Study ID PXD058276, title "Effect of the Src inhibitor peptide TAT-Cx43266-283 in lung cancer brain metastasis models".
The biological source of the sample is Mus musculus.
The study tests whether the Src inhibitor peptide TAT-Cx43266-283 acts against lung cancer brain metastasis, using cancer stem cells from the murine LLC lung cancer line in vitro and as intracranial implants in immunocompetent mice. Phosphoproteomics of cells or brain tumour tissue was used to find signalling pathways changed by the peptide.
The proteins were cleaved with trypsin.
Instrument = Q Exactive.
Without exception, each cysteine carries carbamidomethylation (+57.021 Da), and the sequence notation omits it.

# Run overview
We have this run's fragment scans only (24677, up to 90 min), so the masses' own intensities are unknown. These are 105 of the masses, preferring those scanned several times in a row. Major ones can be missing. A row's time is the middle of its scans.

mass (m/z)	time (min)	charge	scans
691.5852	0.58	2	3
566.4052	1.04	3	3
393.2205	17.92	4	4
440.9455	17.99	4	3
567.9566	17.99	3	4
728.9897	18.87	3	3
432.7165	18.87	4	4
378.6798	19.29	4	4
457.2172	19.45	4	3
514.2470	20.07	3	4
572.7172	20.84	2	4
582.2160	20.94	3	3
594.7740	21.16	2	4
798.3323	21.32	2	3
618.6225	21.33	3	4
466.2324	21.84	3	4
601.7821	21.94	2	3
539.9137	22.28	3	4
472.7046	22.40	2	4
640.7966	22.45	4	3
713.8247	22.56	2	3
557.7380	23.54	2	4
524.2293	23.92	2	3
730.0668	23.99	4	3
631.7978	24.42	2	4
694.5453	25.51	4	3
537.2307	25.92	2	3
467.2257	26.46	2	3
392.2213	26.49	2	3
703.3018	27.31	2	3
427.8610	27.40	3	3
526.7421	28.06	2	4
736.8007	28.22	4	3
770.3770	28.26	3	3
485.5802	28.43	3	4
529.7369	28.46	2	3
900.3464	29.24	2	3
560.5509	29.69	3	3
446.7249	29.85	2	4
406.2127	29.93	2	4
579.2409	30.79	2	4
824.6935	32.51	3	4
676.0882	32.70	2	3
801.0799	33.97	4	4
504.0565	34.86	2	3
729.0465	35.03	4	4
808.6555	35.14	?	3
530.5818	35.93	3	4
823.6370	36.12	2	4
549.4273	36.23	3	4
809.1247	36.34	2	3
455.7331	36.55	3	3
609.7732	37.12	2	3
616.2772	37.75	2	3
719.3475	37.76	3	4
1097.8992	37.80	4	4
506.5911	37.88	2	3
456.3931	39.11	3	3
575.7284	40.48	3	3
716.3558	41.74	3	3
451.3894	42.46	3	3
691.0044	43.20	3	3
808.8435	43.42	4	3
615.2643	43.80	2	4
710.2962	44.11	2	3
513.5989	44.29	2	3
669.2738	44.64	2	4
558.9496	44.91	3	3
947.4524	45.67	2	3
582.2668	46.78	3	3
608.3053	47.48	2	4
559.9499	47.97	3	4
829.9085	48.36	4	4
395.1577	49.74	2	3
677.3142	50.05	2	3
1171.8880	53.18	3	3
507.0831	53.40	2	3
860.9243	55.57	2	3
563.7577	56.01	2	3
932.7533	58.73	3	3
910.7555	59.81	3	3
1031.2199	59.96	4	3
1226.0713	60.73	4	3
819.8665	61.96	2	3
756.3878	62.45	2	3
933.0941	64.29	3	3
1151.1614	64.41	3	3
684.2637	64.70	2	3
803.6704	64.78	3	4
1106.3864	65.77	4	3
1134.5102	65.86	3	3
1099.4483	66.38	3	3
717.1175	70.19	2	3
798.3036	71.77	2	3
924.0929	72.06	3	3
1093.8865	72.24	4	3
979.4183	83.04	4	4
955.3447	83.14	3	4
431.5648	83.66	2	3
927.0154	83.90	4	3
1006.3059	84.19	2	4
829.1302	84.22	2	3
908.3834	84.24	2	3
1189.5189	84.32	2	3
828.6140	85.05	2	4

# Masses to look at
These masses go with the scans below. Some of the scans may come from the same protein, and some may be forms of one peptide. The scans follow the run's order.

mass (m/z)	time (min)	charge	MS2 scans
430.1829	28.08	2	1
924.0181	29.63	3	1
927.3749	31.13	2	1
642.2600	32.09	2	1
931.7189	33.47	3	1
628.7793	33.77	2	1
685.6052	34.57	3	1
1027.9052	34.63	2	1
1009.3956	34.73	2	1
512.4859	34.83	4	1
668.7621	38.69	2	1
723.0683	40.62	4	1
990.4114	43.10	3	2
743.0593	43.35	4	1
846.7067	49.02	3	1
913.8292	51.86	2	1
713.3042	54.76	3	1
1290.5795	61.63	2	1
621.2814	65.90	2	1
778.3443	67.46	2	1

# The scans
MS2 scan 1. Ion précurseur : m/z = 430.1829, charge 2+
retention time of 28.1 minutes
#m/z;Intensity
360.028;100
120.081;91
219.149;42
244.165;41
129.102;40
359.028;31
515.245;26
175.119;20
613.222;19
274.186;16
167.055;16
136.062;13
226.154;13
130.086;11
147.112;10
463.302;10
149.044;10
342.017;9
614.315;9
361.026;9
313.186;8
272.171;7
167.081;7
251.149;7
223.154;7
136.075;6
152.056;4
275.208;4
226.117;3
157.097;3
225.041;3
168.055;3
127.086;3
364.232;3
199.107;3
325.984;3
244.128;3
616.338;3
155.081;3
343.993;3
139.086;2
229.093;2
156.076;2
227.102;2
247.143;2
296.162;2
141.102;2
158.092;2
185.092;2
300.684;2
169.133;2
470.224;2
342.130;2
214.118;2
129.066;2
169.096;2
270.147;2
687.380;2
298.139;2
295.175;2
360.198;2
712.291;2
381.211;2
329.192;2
Top hit: FVSDS[+79.9663]PK
Conf.: 75%
Alternatives: FVS[+79.9663]DSPK 20%
From: Myosin phosphatase Rho-interacting protein (Mprip, Q5SWZ5)
Fragment matches for the first candidate: 147.112 y1; 244.165 y2; 613.222 y5; 712.291 y6; 247.143 b2; 129.102 y1-H2O; 130.086 y1-NH3; 226.154 y2-H2O; 313.186 y3-H3PO4; 515.245 y5-H3PO4; 614.315 y6-H3PO4; 219.149 a2; 120.081 F immonium

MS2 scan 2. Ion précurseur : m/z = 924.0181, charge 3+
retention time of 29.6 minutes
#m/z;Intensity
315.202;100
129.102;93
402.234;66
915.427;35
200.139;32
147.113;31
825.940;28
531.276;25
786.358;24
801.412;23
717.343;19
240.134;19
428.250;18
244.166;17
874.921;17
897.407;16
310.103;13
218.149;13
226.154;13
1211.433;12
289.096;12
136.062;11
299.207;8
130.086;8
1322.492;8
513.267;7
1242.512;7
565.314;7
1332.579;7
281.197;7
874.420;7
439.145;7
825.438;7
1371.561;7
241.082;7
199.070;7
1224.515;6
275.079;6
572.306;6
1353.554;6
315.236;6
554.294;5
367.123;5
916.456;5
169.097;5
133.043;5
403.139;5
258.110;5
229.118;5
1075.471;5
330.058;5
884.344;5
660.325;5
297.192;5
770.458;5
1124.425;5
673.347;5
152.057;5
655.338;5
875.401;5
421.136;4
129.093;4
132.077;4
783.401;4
Top hit: AKVEGSTGANCQEES[+79.9663]EES[+79.9663]GEESPAK
Conf.: 99%
From: HIRA-interacting protein 3 (Hirip3, Q8BLH7)
Fragment matches: 147.113 y1; 218.149 y2; 315.202 y3; 402.234 y4; 531.276 y5; 660.325 y6; 717.343 y7; 884.344 y8; 200.139 b2; 299.207 b3; 428.250 b4; 572.306 b6; 673.347 b7; 801.412 b9; 1075.471 b11; 1332.579 b13; 129.102 y1-H2O; 130.086 y1-NH3; 297.192 y3-H2O; 513.267 y5-H2O; 786.358 y8-H3PO4; 1124.425 y10-H2O; 1211.433 y11-H3PO4; 281.197 b3-H2O; 554.294 b6-H2O; 655.338 b7-H2O; 783.401 b9-H2O; 169.097 int. PA; 229.118 int. VE; 258.110 int. QE; 275.079 int. NC; 289.096 int. CQ; 403.139 int. NCQ; 133.043 C(cam) immonium

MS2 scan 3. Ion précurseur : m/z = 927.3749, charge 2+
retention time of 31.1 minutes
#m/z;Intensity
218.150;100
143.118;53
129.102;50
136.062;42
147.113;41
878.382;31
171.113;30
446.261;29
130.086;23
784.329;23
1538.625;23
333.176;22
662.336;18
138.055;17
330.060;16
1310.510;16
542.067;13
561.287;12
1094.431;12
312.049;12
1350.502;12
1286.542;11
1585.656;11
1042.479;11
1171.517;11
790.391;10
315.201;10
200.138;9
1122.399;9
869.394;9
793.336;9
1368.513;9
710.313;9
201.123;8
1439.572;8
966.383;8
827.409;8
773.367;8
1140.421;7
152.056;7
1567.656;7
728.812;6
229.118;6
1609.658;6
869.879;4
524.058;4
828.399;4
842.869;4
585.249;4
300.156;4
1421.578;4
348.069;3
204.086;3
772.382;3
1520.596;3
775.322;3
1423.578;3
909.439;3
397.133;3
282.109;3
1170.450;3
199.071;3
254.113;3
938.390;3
Top hit: AVES[+79.9663]TDEDHQTDLDAK
Conf.: 60%
Alternatives: AVEST[+79.9663]DEDHQTDLDAK 35%
From: HIRA-interacting protein 3 (Hirip3, Q8BLH7)
Fragment matches for the first candidate: 147.113 y1; 218.150 y2; 333.176 y3; 446.261 y4; 561.287 y5; 662.336 y6; 790.391 y7; 1042.479 y9; 1171.517 y10; 1286.542 y11; 171.113 b2; 300.156 b3; 129.102 y1-H2O; 130.086 y1-NH3; 200.138 y2-H2O; 201.123 y2-NH3; 772.382 y7-H2O; 773.367 y7-NH3; 909.439 y8-H2O; 728.812 y13-H3PO4++; 1585.656 y14-H3PO4; 793.336 y14-H3PO4++; 842.869 y15-H3PO4++; 585.249 b6-H3PO4; 966.383 b9-H3PO4; 1094.431 b10-H3PO4; 1310.510 b12-H3PO4; 1538.625 b14-H3PO4; 1609.658 b15-H3PO4; 143.118 a2; 878.382 parent-H3PO4++; 229.118 int. VE

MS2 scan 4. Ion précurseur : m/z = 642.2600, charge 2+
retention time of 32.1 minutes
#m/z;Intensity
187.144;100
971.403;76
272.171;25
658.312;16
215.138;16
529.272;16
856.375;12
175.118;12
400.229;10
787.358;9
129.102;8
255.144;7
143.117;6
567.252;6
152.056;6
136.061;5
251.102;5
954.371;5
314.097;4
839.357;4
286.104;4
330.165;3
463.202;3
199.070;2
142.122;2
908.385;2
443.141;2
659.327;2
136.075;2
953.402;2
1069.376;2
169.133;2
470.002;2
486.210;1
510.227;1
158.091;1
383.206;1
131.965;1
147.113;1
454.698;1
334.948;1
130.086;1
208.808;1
Top hit: TLDS[+79.9663]EEEQPR
Conf.: 99%
From: HIRA-interacting protein 3 (Hirip3, Q8BLH7)
Fragment matches: 175.118 y1; 272.171 y2; 400.229 y3; 529.272 y4; 658.312 y5; 787.358 y6; 1069.376 y8; 215.138 b2; 330.165 b3; 158.091 y1-NH3; 255.144 y2-NH3; 383.206 y3-NH3; 856.375 y7-H3PO4; 971.403 y8-H3PO4; 486.210 y8-H3PO4++; 187.144 a2

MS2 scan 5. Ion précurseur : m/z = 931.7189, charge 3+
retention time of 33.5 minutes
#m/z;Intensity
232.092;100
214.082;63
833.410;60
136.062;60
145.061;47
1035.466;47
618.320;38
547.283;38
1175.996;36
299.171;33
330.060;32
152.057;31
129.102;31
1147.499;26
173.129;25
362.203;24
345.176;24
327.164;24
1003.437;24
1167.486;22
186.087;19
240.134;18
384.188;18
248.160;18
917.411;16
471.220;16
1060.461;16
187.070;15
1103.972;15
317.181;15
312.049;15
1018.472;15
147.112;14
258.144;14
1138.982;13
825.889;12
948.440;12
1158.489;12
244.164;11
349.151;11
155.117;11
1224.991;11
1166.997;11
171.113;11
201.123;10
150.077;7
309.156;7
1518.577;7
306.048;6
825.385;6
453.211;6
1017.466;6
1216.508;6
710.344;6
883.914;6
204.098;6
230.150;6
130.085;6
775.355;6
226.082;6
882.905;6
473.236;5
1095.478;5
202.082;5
Top hit: SGSLGSSNGDS[+79.9663]DTEREVSDSQAGQNTK
Conf.: 98%
From: HIRA-interacting protein 3 (Hirip3, Q8BLH7)
Fragment matches: 147.112 y1; 248.160 y2; 362.203 y3; 547.283 y5; 618.320 y6; 833.410 y8; 948.440 y9; 1035.466 y10; 710.344 y13++; 825.385 y15++; 882.905 y16++; 1224.991 y23++; 145.061 b2; 232.092 b3; 345.176 b4; 129.102 y1-H2O; 130.085 y1-NH3; 230.150 y2-H2O; 473.236 y4-NH3; 1017.466 y10-H2O; 917.411 y17-H3PO4++; 1003.437 y19-H3PO4++; 1060.461 y20-H3PO4++; 1103.972 y21-H3PO4++; 1147.499 y22-H3PO4++; 1175.996 y23-H3PO4++; 214.082 b3-H2O; 327.164 b4-H2O; 384.188 b5-H2O; 471.220 b6-H2O; 1167.486 b24-H3PO4++; 204.098 a3; 317.181 a4; 171.113 int. LG; 173.129 int. SL-CO; 186.087 int. GQ; 201.123 int. SL; 202.082 int. SN; 240.134 int. GSL-H2O; 258.144 int. GSL; 825.889 y15++ isotope

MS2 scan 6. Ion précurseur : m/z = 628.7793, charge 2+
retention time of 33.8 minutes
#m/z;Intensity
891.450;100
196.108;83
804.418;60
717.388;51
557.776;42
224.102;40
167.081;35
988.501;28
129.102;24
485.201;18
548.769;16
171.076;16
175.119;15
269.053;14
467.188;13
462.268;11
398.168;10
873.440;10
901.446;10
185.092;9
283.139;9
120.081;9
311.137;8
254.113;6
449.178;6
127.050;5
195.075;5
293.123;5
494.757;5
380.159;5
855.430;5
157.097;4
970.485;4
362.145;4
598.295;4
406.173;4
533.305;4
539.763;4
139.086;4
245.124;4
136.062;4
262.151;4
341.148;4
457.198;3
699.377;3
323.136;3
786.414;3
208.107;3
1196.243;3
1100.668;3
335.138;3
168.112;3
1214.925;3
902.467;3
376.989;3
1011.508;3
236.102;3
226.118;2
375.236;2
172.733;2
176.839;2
Top hit: TS[+79.9663]PSSSPASLSR
Conf.: 90%
Alternatives: T[+79.9663]SPSSSPASLSR 5%
From: Choline-phosphate cytidylyltransferase A (Pcyt1a, P49586)
Fragment matches for the first candidate: 175.119 y1; 262.151 y2; 375.236 y3; 462.268 y4; 533.305 y5; 717.388 y7; 804.418 y8; 891.450 y9; 988.501 y10; 494.757 y10++; 269.053 b2; 245.124 y2-NH3; 699.377 y7-H2O; 786.414 y8-H2O; 873.440 y9-H2O; 970.485 y10-H2O; 171.076 b2-H3PO4; 157.097 int. PS-CO; 167.081 int. PS-H2O; 185.092 int. PS

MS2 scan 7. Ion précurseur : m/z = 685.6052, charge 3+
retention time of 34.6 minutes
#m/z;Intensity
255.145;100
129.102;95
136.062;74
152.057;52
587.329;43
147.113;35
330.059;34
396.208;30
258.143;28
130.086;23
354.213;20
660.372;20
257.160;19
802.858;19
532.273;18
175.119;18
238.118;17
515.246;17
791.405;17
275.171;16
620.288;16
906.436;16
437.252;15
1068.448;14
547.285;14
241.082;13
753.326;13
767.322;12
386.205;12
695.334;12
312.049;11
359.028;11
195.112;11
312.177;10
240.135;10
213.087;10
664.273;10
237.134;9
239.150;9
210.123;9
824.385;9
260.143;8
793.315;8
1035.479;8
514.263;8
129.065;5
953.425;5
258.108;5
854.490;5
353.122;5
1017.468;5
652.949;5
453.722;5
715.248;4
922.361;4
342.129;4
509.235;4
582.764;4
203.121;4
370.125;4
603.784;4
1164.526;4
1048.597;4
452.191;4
Top hit: S[+79.9663]GKVT[+79.9663]EEEEDMKQEQK
Conf.: 99%
From: HIRA-interacting protein 3 (Hirip3, Q8BLH7)
Fragment matches: 147.113 y1; 275.171 y2; 532.273 y4; 660.372 y5; 791.405 y6; 396.208 y6++; 906.436 y7; 453.722 y7++; 1035.479 y8; 1164.526 y9; 582.764 y9++; 353.122 b3; 452.191 b4; 129.102 y1-H2O; 130.086 y1-NH3; 257.160 y2-H2O; 258.143 y2-NH3; 386.205 y3-H2O; 514.263 y4-H2O; 515.246 y4-NH3; 1017.468 y8-H2O; 509.235 y8-H2O++; 753.326 y12-H3PO4++; 802.858 y13-H3PO4++; 255.145 b3-H3PO4; 354.213 b4-H3PO4; 664.273 b6-H3PO4; 793.315 b7-H3PO4; 922.361 b8-H3PO4; 652.949 parent-H3PO4+++; 258.108 int. QE; 260.143 int. MK

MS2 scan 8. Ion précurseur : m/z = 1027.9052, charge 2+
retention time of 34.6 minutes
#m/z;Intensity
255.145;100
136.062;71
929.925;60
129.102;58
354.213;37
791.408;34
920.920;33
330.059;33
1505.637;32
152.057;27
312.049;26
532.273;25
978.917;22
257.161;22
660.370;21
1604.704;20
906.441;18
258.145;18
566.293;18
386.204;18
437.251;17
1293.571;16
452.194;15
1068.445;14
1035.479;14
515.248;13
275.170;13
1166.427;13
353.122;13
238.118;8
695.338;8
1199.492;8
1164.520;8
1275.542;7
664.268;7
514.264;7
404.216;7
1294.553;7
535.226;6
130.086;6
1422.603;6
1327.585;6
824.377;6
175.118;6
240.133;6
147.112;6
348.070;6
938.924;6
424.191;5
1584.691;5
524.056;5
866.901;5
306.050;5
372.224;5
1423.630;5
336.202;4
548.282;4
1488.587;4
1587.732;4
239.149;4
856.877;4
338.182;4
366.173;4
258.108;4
Same neutral mass as scan 7, in a different charge state and at about the same time. Recurring here: that scan's y1, y2, y4, y5, y6, y7, y8 and y9.
Top hit: S[+79.9663]GKVT[+79.9663]EEEEDMKQEQK
Conf.: 99%
From: HIRA-interacting protein 3 (Hirip3, Q8BLH7)
Fragment matches: 147.112 y1; 275.170 y2; 404.216 y3; 532.273 y4; 660.370 y5; 791.408 y6; 906.441 y7; 1035.479 y8; 1164.520 y9; 1293.571 y10; 1422.603 y11; 353.122 b3; 452.194 b4; 129.102 y1-H2O; 130.086 y1-NH3; 257.161 y2-H2O; 258.145 y2-NH3; 386.204 y3-H2O; 514.264 y4-H2O; 515.248 y4-NH3; 1275.542 y10-H2O; 1505.637 y12-H3PO4; 1604.704 y13-H3PO4; 866.901 y14-H3PO4++; 255.145 b3-H3PO4; 354.213 b4-H3PO4; 535.226 b5-H3PO4; 664.268 b6-H3PO4; 1166.427 b10-H3PO4; 978.917 parent-H3PO4++; 258.108 int. QE

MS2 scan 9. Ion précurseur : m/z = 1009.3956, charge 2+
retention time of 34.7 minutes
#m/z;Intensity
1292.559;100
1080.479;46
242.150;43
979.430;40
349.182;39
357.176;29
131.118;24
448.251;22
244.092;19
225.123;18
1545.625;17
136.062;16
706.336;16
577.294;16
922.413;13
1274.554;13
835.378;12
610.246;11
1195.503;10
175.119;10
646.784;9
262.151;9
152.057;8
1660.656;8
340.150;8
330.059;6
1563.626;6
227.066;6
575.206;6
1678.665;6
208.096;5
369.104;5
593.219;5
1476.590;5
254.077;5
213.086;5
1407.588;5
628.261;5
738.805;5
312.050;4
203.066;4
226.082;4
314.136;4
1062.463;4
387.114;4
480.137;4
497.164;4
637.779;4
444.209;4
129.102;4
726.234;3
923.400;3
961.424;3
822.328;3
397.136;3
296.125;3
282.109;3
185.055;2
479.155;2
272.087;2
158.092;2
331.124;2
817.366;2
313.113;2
Top hit: LQDSS[+79.9663]DPDTGSEEEVSSR
Conf.: 99%
From: Rho guanine nucleotide exchange factor 2 (Arhgef2, Q60875)
Fragment matches: 175.119 y1; 262.151 y2; 349.182 y3; 448.251 y4; 577.294 y5; 706.336 y6; 835.378 y7; 922.413 y8; 979.430 y9; 1080.479 y10; 1195.503 y11; 1292.559 y12; 646.784 y12++; 1407.588 y13; 242.150 b2; 357.176 b3; 444.209 b4; 726.234 b6; 158.092 y1-NH3; 817.366 y7-H2O; 961.424 y9-H2O; 1062.463 y10-H2O; 1274.554 y12-H2O; 637.779 y12-H2O++; 738.805 y14-H3PO4++; 1563.626 y15-H3PO4; 1678.665 y16-H3PO4; 225.123 b2-NH3; 340.150 b3-NH3; 628.261 b6-H3PO4; 185.055 int. DS-H2O; 203.066 int. DS; 213.086 int. DP; 244.092 int. QD; 296.125 int. PDT-H2O; 313.113 int. QDS-H2O; 314.136 int. PDT; 331.124 int. QDS

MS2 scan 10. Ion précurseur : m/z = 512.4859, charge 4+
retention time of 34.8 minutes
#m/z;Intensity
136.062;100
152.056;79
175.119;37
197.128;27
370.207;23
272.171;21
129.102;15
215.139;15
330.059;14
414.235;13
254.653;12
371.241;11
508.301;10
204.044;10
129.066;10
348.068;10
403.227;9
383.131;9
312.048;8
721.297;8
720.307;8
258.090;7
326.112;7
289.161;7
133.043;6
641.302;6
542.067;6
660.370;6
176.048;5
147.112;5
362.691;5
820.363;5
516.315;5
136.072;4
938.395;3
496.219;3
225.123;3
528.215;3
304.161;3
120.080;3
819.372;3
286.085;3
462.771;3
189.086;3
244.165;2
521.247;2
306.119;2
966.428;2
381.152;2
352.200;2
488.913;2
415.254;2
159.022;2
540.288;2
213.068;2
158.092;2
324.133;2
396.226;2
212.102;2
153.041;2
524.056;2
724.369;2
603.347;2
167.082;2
Top hit: EIQNGTLRES[+79.9663]DSEHVPR
Conf.: 65%
Alternatives: EIQNGT[+79.9663]LRESDSEHVPR 25%
From: Kinectin (Ktn1, Q61595)
Fragment matches for the first candidate: 175.119 y1; 272.171 y2; 371.241 y3; 508.301 y4; 254.653 y4++; 724.369 y6; 362.691 y6++; 158.092 y1-NH3; 225.123 b2-H2O; 215.139 a2

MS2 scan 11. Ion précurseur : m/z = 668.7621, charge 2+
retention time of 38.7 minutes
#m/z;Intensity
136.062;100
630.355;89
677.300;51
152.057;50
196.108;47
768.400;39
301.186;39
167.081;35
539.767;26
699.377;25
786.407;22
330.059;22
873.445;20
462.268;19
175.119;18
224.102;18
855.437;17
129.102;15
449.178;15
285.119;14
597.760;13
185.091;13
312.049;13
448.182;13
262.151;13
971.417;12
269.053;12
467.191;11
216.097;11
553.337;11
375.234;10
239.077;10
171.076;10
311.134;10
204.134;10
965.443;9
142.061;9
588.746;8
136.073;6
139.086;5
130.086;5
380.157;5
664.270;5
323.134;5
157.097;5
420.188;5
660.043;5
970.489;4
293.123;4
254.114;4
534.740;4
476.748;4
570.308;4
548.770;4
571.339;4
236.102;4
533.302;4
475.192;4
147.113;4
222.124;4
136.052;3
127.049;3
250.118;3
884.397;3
Relative to scan 6, the neutral mass is about 79.97 Da heavier. The peaks in common include that scan's b2, y1, y2, y3, y4 and y5. Shifted by that mass, divided by the ion's charge: that scan's y8 to 884.397, y9 to 971.417, y10++ to 534.740.
Top hit: TS[+79.9663]PSSS[+79.9663]PASLSR
Conf.: 80%
Alternatives: T[+79.9663]SPSSS[+79.9663]PASLSR 20%
From: Choline-phosphate cytidylyltransferase A (Pcyt1a, P49586)
Fragment matches for the first candidate: 175.119 y1; 262.151 y2; 375.234 y3; 462.268 y4; 533.302 y5; 630.355 y6; 884.397 y8; 971.417 y9; 534.740 y10++; 269.053 b2; 699.377 y7-H3PO4; 786.407 y8-H3PO4; 873.445 y9-H3PO4; 970.489 y10-H3PO4; 171.076 b2-H3PO4

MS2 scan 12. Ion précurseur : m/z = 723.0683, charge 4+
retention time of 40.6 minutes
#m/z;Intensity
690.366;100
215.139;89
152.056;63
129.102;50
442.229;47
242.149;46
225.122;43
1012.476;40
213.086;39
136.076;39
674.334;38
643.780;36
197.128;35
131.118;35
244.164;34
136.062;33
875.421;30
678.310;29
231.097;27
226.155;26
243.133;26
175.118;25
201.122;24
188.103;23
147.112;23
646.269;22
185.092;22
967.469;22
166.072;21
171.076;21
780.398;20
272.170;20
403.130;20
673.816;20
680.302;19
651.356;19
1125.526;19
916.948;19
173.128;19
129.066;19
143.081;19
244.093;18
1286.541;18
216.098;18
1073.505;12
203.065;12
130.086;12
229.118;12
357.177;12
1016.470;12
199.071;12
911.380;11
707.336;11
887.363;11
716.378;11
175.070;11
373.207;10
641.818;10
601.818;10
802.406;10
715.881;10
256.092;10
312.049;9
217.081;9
Relative to scan 9, the neutral mass is about 871.47 Da heavier. Recurring here: scan 9's b2, b3 and y1.
Top hit: LQDSSDPDTGSEEEVSSRLS[+79.9663]PPHSPR
Conf.: 55%
Alternatives: LQDSSDPDTGSEEEVS[+79.9663]SRLSPPHSPR 20%; LQDSSDPDTGSEEEVSS[+79.9663]RLSPPHSPR 10%
From: Rho guanine nucleotide exchange factor 2 (Arhgef2, Q60875)
Fragment matches for the first candidate: 175.118 y1; 272.170 y2; 690.366 y6; 1016.470 y18++; 242.149 b2; 357.177 b3; 646.269 b6; 601.818 y11-H3PO4++; 651.356 y12-H3PO4++; 715.881 y13-H3PO4++; 780.398 y14-H3PO4++; 916.948 y17-H3PO4++; 967.469 y18-H3PO4++; 1073.505 y20-H3PO4++; 225.122 b2-NH3; 716.378 y13-H3PO4++ isotope

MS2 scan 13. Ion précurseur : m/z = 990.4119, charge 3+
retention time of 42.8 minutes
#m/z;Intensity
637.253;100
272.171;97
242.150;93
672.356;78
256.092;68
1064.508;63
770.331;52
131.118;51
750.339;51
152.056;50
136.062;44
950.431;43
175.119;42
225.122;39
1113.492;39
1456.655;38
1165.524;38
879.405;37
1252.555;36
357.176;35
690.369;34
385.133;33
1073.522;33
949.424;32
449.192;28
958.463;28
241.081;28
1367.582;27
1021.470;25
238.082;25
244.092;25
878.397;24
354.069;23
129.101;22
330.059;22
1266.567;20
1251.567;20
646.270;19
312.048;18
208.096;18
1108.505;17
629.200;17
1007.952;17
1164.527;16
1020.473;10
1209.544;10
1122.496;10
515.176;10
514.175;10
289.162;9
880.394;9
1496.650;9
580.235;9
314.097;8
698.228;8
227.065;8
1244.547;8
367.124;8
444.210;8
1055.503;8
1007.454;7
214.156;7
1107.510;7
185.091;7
Relative to scan 9, the neutral mass is about 951.44 Da heavier. The peaks in common include that scan's b2, b3, b4 and y1.
Top hit: LQDSSDPDTGSEEEVSSRLS[+79.9663]PPHS[+79.9663]PR
Conf.: 70%
Alternatives: LQDSSDPDTGSEEEVSS[+79.9663]RLSPPHS[+79.9663]PR 5%; LQDSSDPDTGSEEEVS[+79.9663]SRLSPPHS[+79.9663]PR 5%
From: Rho guanine nucleotide exchange factor 2 (Arhgef2, Q60875), if the peptide is right
Fragment matches for the first candidate: 175.119 y1; 272.171 y2; 770.331 y6; 242.150 b2; 357.176 b3; 444.210 b4; 646.270 b6; 672.356 y6-H3PO4; 1007.454 y18-H3PO4++; 1113.492 y20-H3PO4++; 225.122 b2-NH3; 1007.952 b19-H2O++; 214.156 a2

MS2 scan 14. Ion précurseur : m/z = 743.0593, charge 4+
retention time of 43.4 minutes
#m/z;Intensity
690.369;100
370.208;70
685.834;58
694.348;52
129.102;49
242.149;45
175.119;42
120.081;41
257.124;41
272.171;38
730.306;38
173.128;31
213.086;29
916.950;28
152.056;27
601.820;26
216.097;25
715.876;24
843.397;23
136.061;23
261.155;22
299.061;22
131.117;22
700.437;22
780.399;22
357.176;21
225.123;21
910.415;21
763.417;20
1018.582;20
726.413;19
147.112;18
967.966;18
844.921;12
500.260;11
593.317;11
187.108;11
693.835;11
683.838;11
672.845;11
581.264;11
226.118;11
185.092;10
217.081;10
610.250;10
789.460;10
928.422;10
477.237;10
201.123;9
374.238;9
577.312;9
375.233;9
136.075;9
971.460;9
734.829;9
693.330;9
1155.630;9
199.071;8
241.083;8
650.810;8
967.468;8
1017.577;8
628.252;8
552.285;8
Top hit: LQDSS[+79.9663]DPDTGSEEEVSSRLS[+79.9663]PPHSPR
Conf.: 35%
Alternatives: LQDS[+79.9663]SDPDTGSEEEVSSRLS[+79.9663]PPHSPR 20%; LQDSS[+79.9663]DPDTGSEEEVS[+79.9663]SRLSPPHSPR 15%; LQDS[+79.9663]SDPDTGSEEEVS[+79.9663]SRLSPPHSPR 10%
From: Rho guanine nucleotide exchange factor 2 (Arhgef2, Q60875), if the peptide is right
Fragment matches for the first candidate: 175.119 y1; 272.171 y2; 593.317 y5; 690.369 y6; 650.810 y11++; 242.149 b2; 357.176 b3; 601.820 y11-H3PO4++; 715.876 y13-H3PO4++; 780.399 y14-H3PO4++; 844.921 y15-H3PO4++; 928.422 y16-H2O++; 916.950 y17-H3PO4++; 967.468 y18-H3PO4++; 225.123 b2-NH3; 628.252 b6-H3PO4; 967.966 y18-H3PO4++ isotope

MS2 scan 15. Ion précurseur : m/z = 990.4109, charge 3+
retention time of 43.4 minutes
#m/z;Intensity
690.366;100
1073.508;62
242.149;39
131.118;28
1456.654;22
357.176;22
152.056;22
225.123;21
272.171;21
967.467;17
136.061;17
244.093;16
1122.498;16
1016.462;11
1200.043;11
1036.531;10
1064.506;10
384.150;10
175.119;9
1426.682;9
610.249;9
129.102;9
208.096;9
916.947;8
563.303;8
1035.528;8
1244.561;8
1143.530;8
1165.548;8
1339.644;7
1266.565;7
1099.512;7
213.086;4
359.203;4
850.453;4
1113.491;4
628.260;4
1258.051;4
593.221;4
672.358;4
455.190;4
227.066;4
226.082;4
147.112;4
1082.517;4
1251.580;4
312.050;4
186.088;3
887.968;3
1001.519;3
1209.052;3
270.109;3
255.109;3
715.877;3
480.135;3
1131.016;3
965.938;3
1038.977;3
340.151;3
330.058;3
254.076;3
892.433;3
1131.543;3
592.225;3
Top hit: LQDSS[+79.9663]DPDTGSEEEVSSRLS[+79.9663]PPHSPR
Conf.: 40%
Alternatives: LQDS[+79.9663]SDPDTGSEEEVSSRLS[+79.9663]PPHSPR 35%
From: Rho guanine nucleotide exchange factor 2 (Arhgef2, Q60875), if the peptide is right
Fragment matches for the first candidate: 175.119 y1; 272.171 y2; 359.203 y3; 690.366 y6; 965.938 y17++; 1016.462 y18++; 1122.498 y20++; 242.149 b2; 357.176 b3; 672.358 y6-H2O; 715.877 y13-H3PO4++; 916.947 y17-H3PO4++; 967.467 y18-H3PO4++; 1073.508 y20-H3PO4++; 1113.491 y20-H2O++; 1131.016 y21-H3PO4++; 225.123 b2-NH3; 340.151 b3-NH3; 628.260 b6-H3PO4; 213.086 int. DP; 244.093 int. QD

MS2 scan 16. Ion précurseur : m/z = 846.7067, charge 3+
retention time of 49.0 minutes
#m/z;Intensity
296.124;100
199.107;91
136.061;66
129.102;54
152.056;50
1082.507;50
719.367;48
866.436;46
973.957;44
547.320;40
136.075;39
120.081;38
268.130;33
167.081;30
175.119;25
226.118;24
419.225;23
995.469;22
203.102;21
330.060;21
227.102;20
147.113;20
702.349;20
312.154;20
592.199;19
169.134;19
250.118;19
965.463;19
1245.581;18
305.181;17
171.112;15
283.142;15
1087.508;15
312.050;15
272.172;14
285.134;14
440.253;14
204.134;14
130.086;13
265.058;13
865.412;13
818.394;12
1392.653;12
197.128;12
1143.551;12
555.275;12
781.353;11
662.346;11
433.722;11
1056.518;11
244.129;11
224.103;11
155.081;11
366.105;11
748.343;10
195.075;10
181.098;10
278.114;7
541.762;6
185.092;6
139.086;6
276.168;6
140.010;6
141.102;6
Top hit: TPS[+79.9663]PEPVDKDFYSEFGDKNTGK
Conf.: 95%
From: Nischarin (Nisch, Q80TM9)
Fragment matches: 147.113 y1; 204.134 y2; 305.181 y3; 419.225 y4; 547.320 y5; 662.346 y6; 719.367 y7; 866.436 y8; 433.722 y8++; 995.469 y9; 1082.507 y10; 541.762 y10++; 1245.581 y11; 1392.653 y12; 818.394 y14++; 973.957 y17++; 199.107 b2; 366.105 b3; 592.199 b5; 129.102 y1-H2O; 130.086 y1-NH3; 702.349 y7-NH3; 181.098 b2-H2O; 268.130 b3-H3PO4; 171.112 a2; 169.134 int. PV-CO; 197.128 int. PV; 227.102 int. PE; 244.129 int. DK; 265.058 int. PS[+79.9663]; 312.154 int. PVD; 440.253 int. PVDK; 555.275 int. PVDKD; 120.081 F immonium; 136.075 Y immonium

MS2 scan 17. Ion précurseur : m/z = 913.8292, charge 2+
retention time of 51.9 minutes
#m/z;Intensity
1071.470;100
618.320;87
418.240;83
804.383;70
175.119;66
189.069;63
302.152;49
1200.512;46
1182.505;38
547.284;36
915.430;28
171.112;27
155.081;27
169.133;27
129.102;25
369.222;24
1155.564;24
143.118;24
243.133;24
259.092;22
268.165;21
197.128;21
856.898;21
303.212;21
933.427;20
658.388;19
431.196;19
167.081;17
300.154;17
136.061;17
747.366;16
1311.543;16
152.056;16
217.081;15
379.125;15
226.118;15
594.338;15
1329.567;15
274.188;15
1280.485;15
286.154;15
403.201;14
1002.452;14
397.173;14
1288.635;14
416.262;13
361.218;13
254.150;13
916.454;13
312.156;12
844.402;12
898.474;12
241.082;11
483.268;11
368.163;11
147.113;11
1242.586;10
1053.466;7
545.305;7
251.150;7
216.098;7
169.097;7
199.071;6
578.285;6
Top hit: MGLEES[+79.9663]S[+79.9663]EGEAEGSVR
Conf.: 99%
From: HIRA-interacting protein 3 (Hirip3, Q8BLH7)
Fragment matches: 175.119 y1; 274.188 y2; 361.218 y3; 418.240 y4; 547.284 y5; 618.320 y6; 747.366 y7; 804.383 y8; 933.427 y9; 189.069 b2; 302.152 b3; 431.196 b4; 1002.452 y10-H3PO4; 403.201 a4; 300.154 int. GLE

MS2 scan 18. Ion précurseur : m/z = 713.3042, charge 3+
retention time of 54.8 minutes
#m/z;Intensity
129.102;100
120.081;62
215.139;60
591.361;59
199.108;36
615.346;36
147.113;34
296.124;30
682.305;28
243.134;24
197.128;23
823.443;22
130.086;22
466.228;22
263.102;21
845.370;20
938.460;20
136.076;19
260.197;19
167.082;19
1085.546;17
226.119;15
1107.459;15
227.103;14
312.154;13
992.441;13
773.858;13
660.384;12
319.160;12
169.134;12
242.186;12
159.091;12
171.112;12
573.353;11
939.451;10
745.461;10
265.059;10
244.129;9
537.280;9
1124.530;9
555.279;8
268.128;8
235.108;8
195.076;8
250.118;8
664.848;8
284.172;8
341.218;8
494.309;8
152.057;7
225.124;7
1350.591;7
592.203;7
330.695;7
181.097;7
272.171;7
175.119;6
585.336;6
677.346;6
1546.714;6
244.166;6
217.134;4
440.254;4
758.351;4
Compared with scan 16, this peptide measures about 400.21 Da lighter. Shared peaks include scan 16's b2, b5 and y1. Moved by the same mass: scan 16's y7 to 319.160 (y3 here), y8 to 466.228 (y4 here), y10 to 682.305 (y6 here), y11 to 845.370 (y7 here), y12 to 992.441 (y8 here).
Top hit: TPS[+79.9663]PEPVDKDFYSEFGDK
Conf.: 90%
Alternatives: T[+79.9663]PSPEPVDKDFYSEFGDK 5%
From: Nischarin (Nisch, Q80TM9)
Fragment matches for the first candidate: 147.113 y1; 319.160 y3; 466.228 y4; 682.305 y6; 845.370 y7; 992.441 y8; 1107.459 y9; 1350.591 y11; 1546.714 y13; 773.858 y13++; 199.108 b2; 592.203 b5; 129.102 y1-H2O; 130.086 y1-NH3; 244.129 y2-H2O; 181.097 b2-H2O; 268.128 b3-H3PO4; 171.112 a2; 312.154 int. PVD; 440.254 int. PVDK; 555.279 int. PVDKD; 120.081 F immonium; 136.076 Y immonium

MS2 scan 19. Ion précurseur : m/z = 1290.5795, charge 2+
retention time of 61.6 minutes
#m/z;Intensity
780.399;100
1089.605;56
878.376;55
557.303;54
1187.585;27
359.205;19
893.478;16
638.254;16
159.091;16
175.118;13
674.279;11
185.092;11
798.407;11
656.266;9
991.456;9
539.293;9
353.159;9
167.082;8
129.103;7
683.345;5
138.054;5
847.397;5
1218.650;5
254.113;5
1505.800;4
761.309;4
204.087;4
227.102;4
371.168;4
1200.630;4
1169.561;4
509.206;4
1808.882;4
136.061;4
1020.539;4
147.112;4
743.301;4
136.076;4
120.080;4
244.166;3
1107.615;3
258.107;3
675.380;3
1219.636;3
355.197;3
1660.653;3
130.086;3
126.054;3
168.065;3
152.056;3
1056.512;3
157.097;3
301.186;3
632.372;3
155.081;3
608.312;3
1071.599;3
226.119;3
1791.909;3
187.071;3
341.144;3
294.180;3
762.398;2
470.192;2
Top hit: ESSPSWSTDSSLEPVLPGS[+79.9663]PTPSR
Conf.: 90%
From: LIM domain-containing protein 1 (Limd1, Q9QXD8)
Fragment matches: 175.118 y1; 359.205 y3; 557.303 y5; 878.376 y8; 991.456 y9; 1187.585 y11; 674.279 b6; 761.309 b7; 539.293 y5-H2O; 683.345 y7-H3PO4; 780.399 y8-H3PO4; 893.478 y9-H3PO4; 1089.605 y11-H3PO4; 1169.561 y11-H2O; 1218.650 y12-H3PO4; 1505.800 y15-H3PO4; 1808.882 y18-H3PO4; 470.192 b5-H2O; 656.266 b6-H2O; 743.301 b7-H2O; 155.081 int. PG; 157.097 int. SP-CO; 167.082 int. SP-H2O; 185.092 int. SP; 227.102 int. EP; 353.159 int. PSW-H2O; 371.168 int. PSW; 159.091 W immonium

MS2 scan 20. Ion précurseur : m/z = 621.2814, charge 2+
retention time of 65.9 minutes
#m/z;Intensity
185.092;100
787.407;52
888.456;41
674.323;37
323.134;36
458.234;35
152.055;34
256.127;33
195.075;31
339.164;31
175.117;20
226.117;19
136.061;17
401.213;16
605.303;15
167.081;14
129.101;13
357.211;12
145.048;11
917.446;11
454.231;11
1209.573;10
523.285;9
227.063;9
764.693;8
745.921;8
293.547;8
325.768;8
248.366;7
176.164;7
Top hit: [+42.0106]-AAATLS[+79.9663]FGPER
Conf.: 99%
From: Nischarin (Nisch, Q80TM9)
Fragment matches: 175.117 y1; 401.213 y3; 458.234 y4; 605.303 y5; 185.092 b2; 256.127 b3; 674.323 y6-H3PO4; 787.407 y7-H3PO4; 888.456 y8-H3PO4; 167.081 b2-H2O; 339.164 b4-H2O; 357.211 int. AATL

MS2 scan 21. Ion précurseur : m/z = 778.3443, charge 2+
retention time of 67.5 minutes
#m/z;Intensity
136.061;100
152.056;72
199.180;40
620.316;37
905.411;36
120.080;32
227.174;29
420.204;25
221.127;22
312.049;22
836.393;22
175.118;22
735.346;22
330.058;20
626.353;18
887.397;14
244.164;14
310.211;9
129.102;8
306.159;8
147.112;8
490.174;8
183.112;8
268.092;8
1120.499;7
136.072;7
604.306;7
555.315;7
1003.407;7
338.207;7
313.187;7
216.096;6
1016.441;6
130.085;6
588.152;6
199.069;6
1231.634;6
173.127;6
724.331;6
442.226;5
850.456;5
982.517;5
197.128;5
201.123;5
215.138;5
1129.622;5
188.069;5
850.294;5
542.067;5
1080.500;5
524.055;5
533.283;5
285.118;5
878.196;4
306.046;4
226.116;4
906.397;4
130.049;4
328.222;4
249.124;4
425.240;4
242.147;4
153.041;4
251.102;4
Top hit: [-17.0265]-QILSQS[+79.9663]TDSLNMR
Conf.: 98%
From: Rho guanine nucleotide exchange factor 2 (Arhgef2, Q60875)
Fragment matches: 175.118 y1; 306.159 y2; 420.204 y3; 533.283 y4; 620.316 y5; 735.346 y6; 836.393 y7; 1003.407 y8; 338.207 b3; 425.240 b4; 905.411 y8-H3PO4; 1120.499 y10-H3PO4; 197.128 a2; 310.211 a3

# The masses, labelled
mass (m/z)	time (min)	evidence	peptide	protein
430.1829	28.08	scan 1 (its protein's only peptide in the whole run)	FVSDS[+79.9663]PK (site uncertain)	Mprip (rests on one peptide)
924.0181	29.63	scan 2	AKVEGSTGANCQEES[+79.9663]EES[+79.9663]GEESPAK	Hirip3
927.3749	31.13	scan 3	AVES[+79.9663]TDEDHQTDLDAK (site uncertain)	Hirip3
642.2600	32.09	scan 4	TLDS[+79.9663]EEEQPR	Hirip3
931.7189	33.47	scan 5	SGSLGSSNGDS[+79.9663]DTEREVSDSQAGQNTK	Hirip3
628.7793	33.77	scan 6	TS[+79.9663]PSSSPASLSR (site uncertain)	Pcyt1a
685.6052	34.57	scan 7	S[+79.9663]GKVT[+79.9663]EEEEDMKQEQK	Hirip3
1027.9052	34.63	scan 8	S[+79.9663]GKVT[+79.9663]EEEEDMKQEQK	Hirip3
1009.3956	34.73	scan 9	LQDSS[+79.9663]DPDTGSEEEVSSR	Arhgef2
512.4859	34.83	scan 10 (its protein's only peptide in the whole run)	EIQNGTLRES[+79.9663]DSEHVPR (site uncertain)	Ktn1 (rests on one peptide)
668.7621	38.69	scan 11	TS[+79.9663]PSSS[+79.9663]PASLSR (site uncertain)	Pcyt1a
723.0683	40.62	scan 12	LQDSSDPDTGSEEEVSSRLS[+79.9663]PPHSPR (site uncertain)	Arhgef2
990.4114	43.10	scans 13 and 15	LQDSSDPDTGSEEEVSSRLS[+79.9663]PPHS[+79.9663]PR (uncertain)	Arhgef2, if the peptide is right
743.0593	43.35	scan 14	LQDSS[+79.9663]DPDTGSEEEVSSRLS[+79.9663]PPHSPR (only a guess)	Arhgef2, if the peptide is right
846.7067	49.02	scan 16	TPS[+79.9663]PEPVDKDFYSEFGDKNTGK	Nisch
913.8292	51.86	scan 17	MGLEES[+79.9663]S[+79.9663]EGEAEGSVR	Hirip3
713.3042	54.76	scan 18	TPS[+79.9663]PEPVDKDFYSEFGDK (site uncertain)	Nisch
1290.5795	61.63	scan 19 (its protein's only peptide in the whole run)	ESSPSWSTDSSLEPVLPGS[+79.9663]PTPSR	Limd1 (rests on one peptide)
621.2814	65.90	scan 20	[+42.0106]-AAATLS[+79.9663]FGPER	Nisch
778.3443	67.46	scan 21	[-17.0265]-QILSQS[+79.9663]TDSLNMR	Arhgef2

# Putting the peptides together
- Scans 2, 3, 4, 5, 7, 8 and 17: 6 peptides of HIRA-interacting protein 3 (Hirip3, Q8BLH7). These scans cover residues 131-178, 217-241, 379-405 and 572-581 of its 601 residues.
- Scans 9, 12 and 21: 3 peptides of Rho guanine nucleotide exchange factor 2 (Arhgef2, Q60875). These scans cover residues 169-181 and 936-961 of its 985 residues. Scans 13, 14 and 15 may belong here too.
- Scans 16, 18 and 20: 3 peptides of Nischarin (Nisch, Q80TM9). These scans cover residues 2-12 and 1371-1392 of its 1593 residues.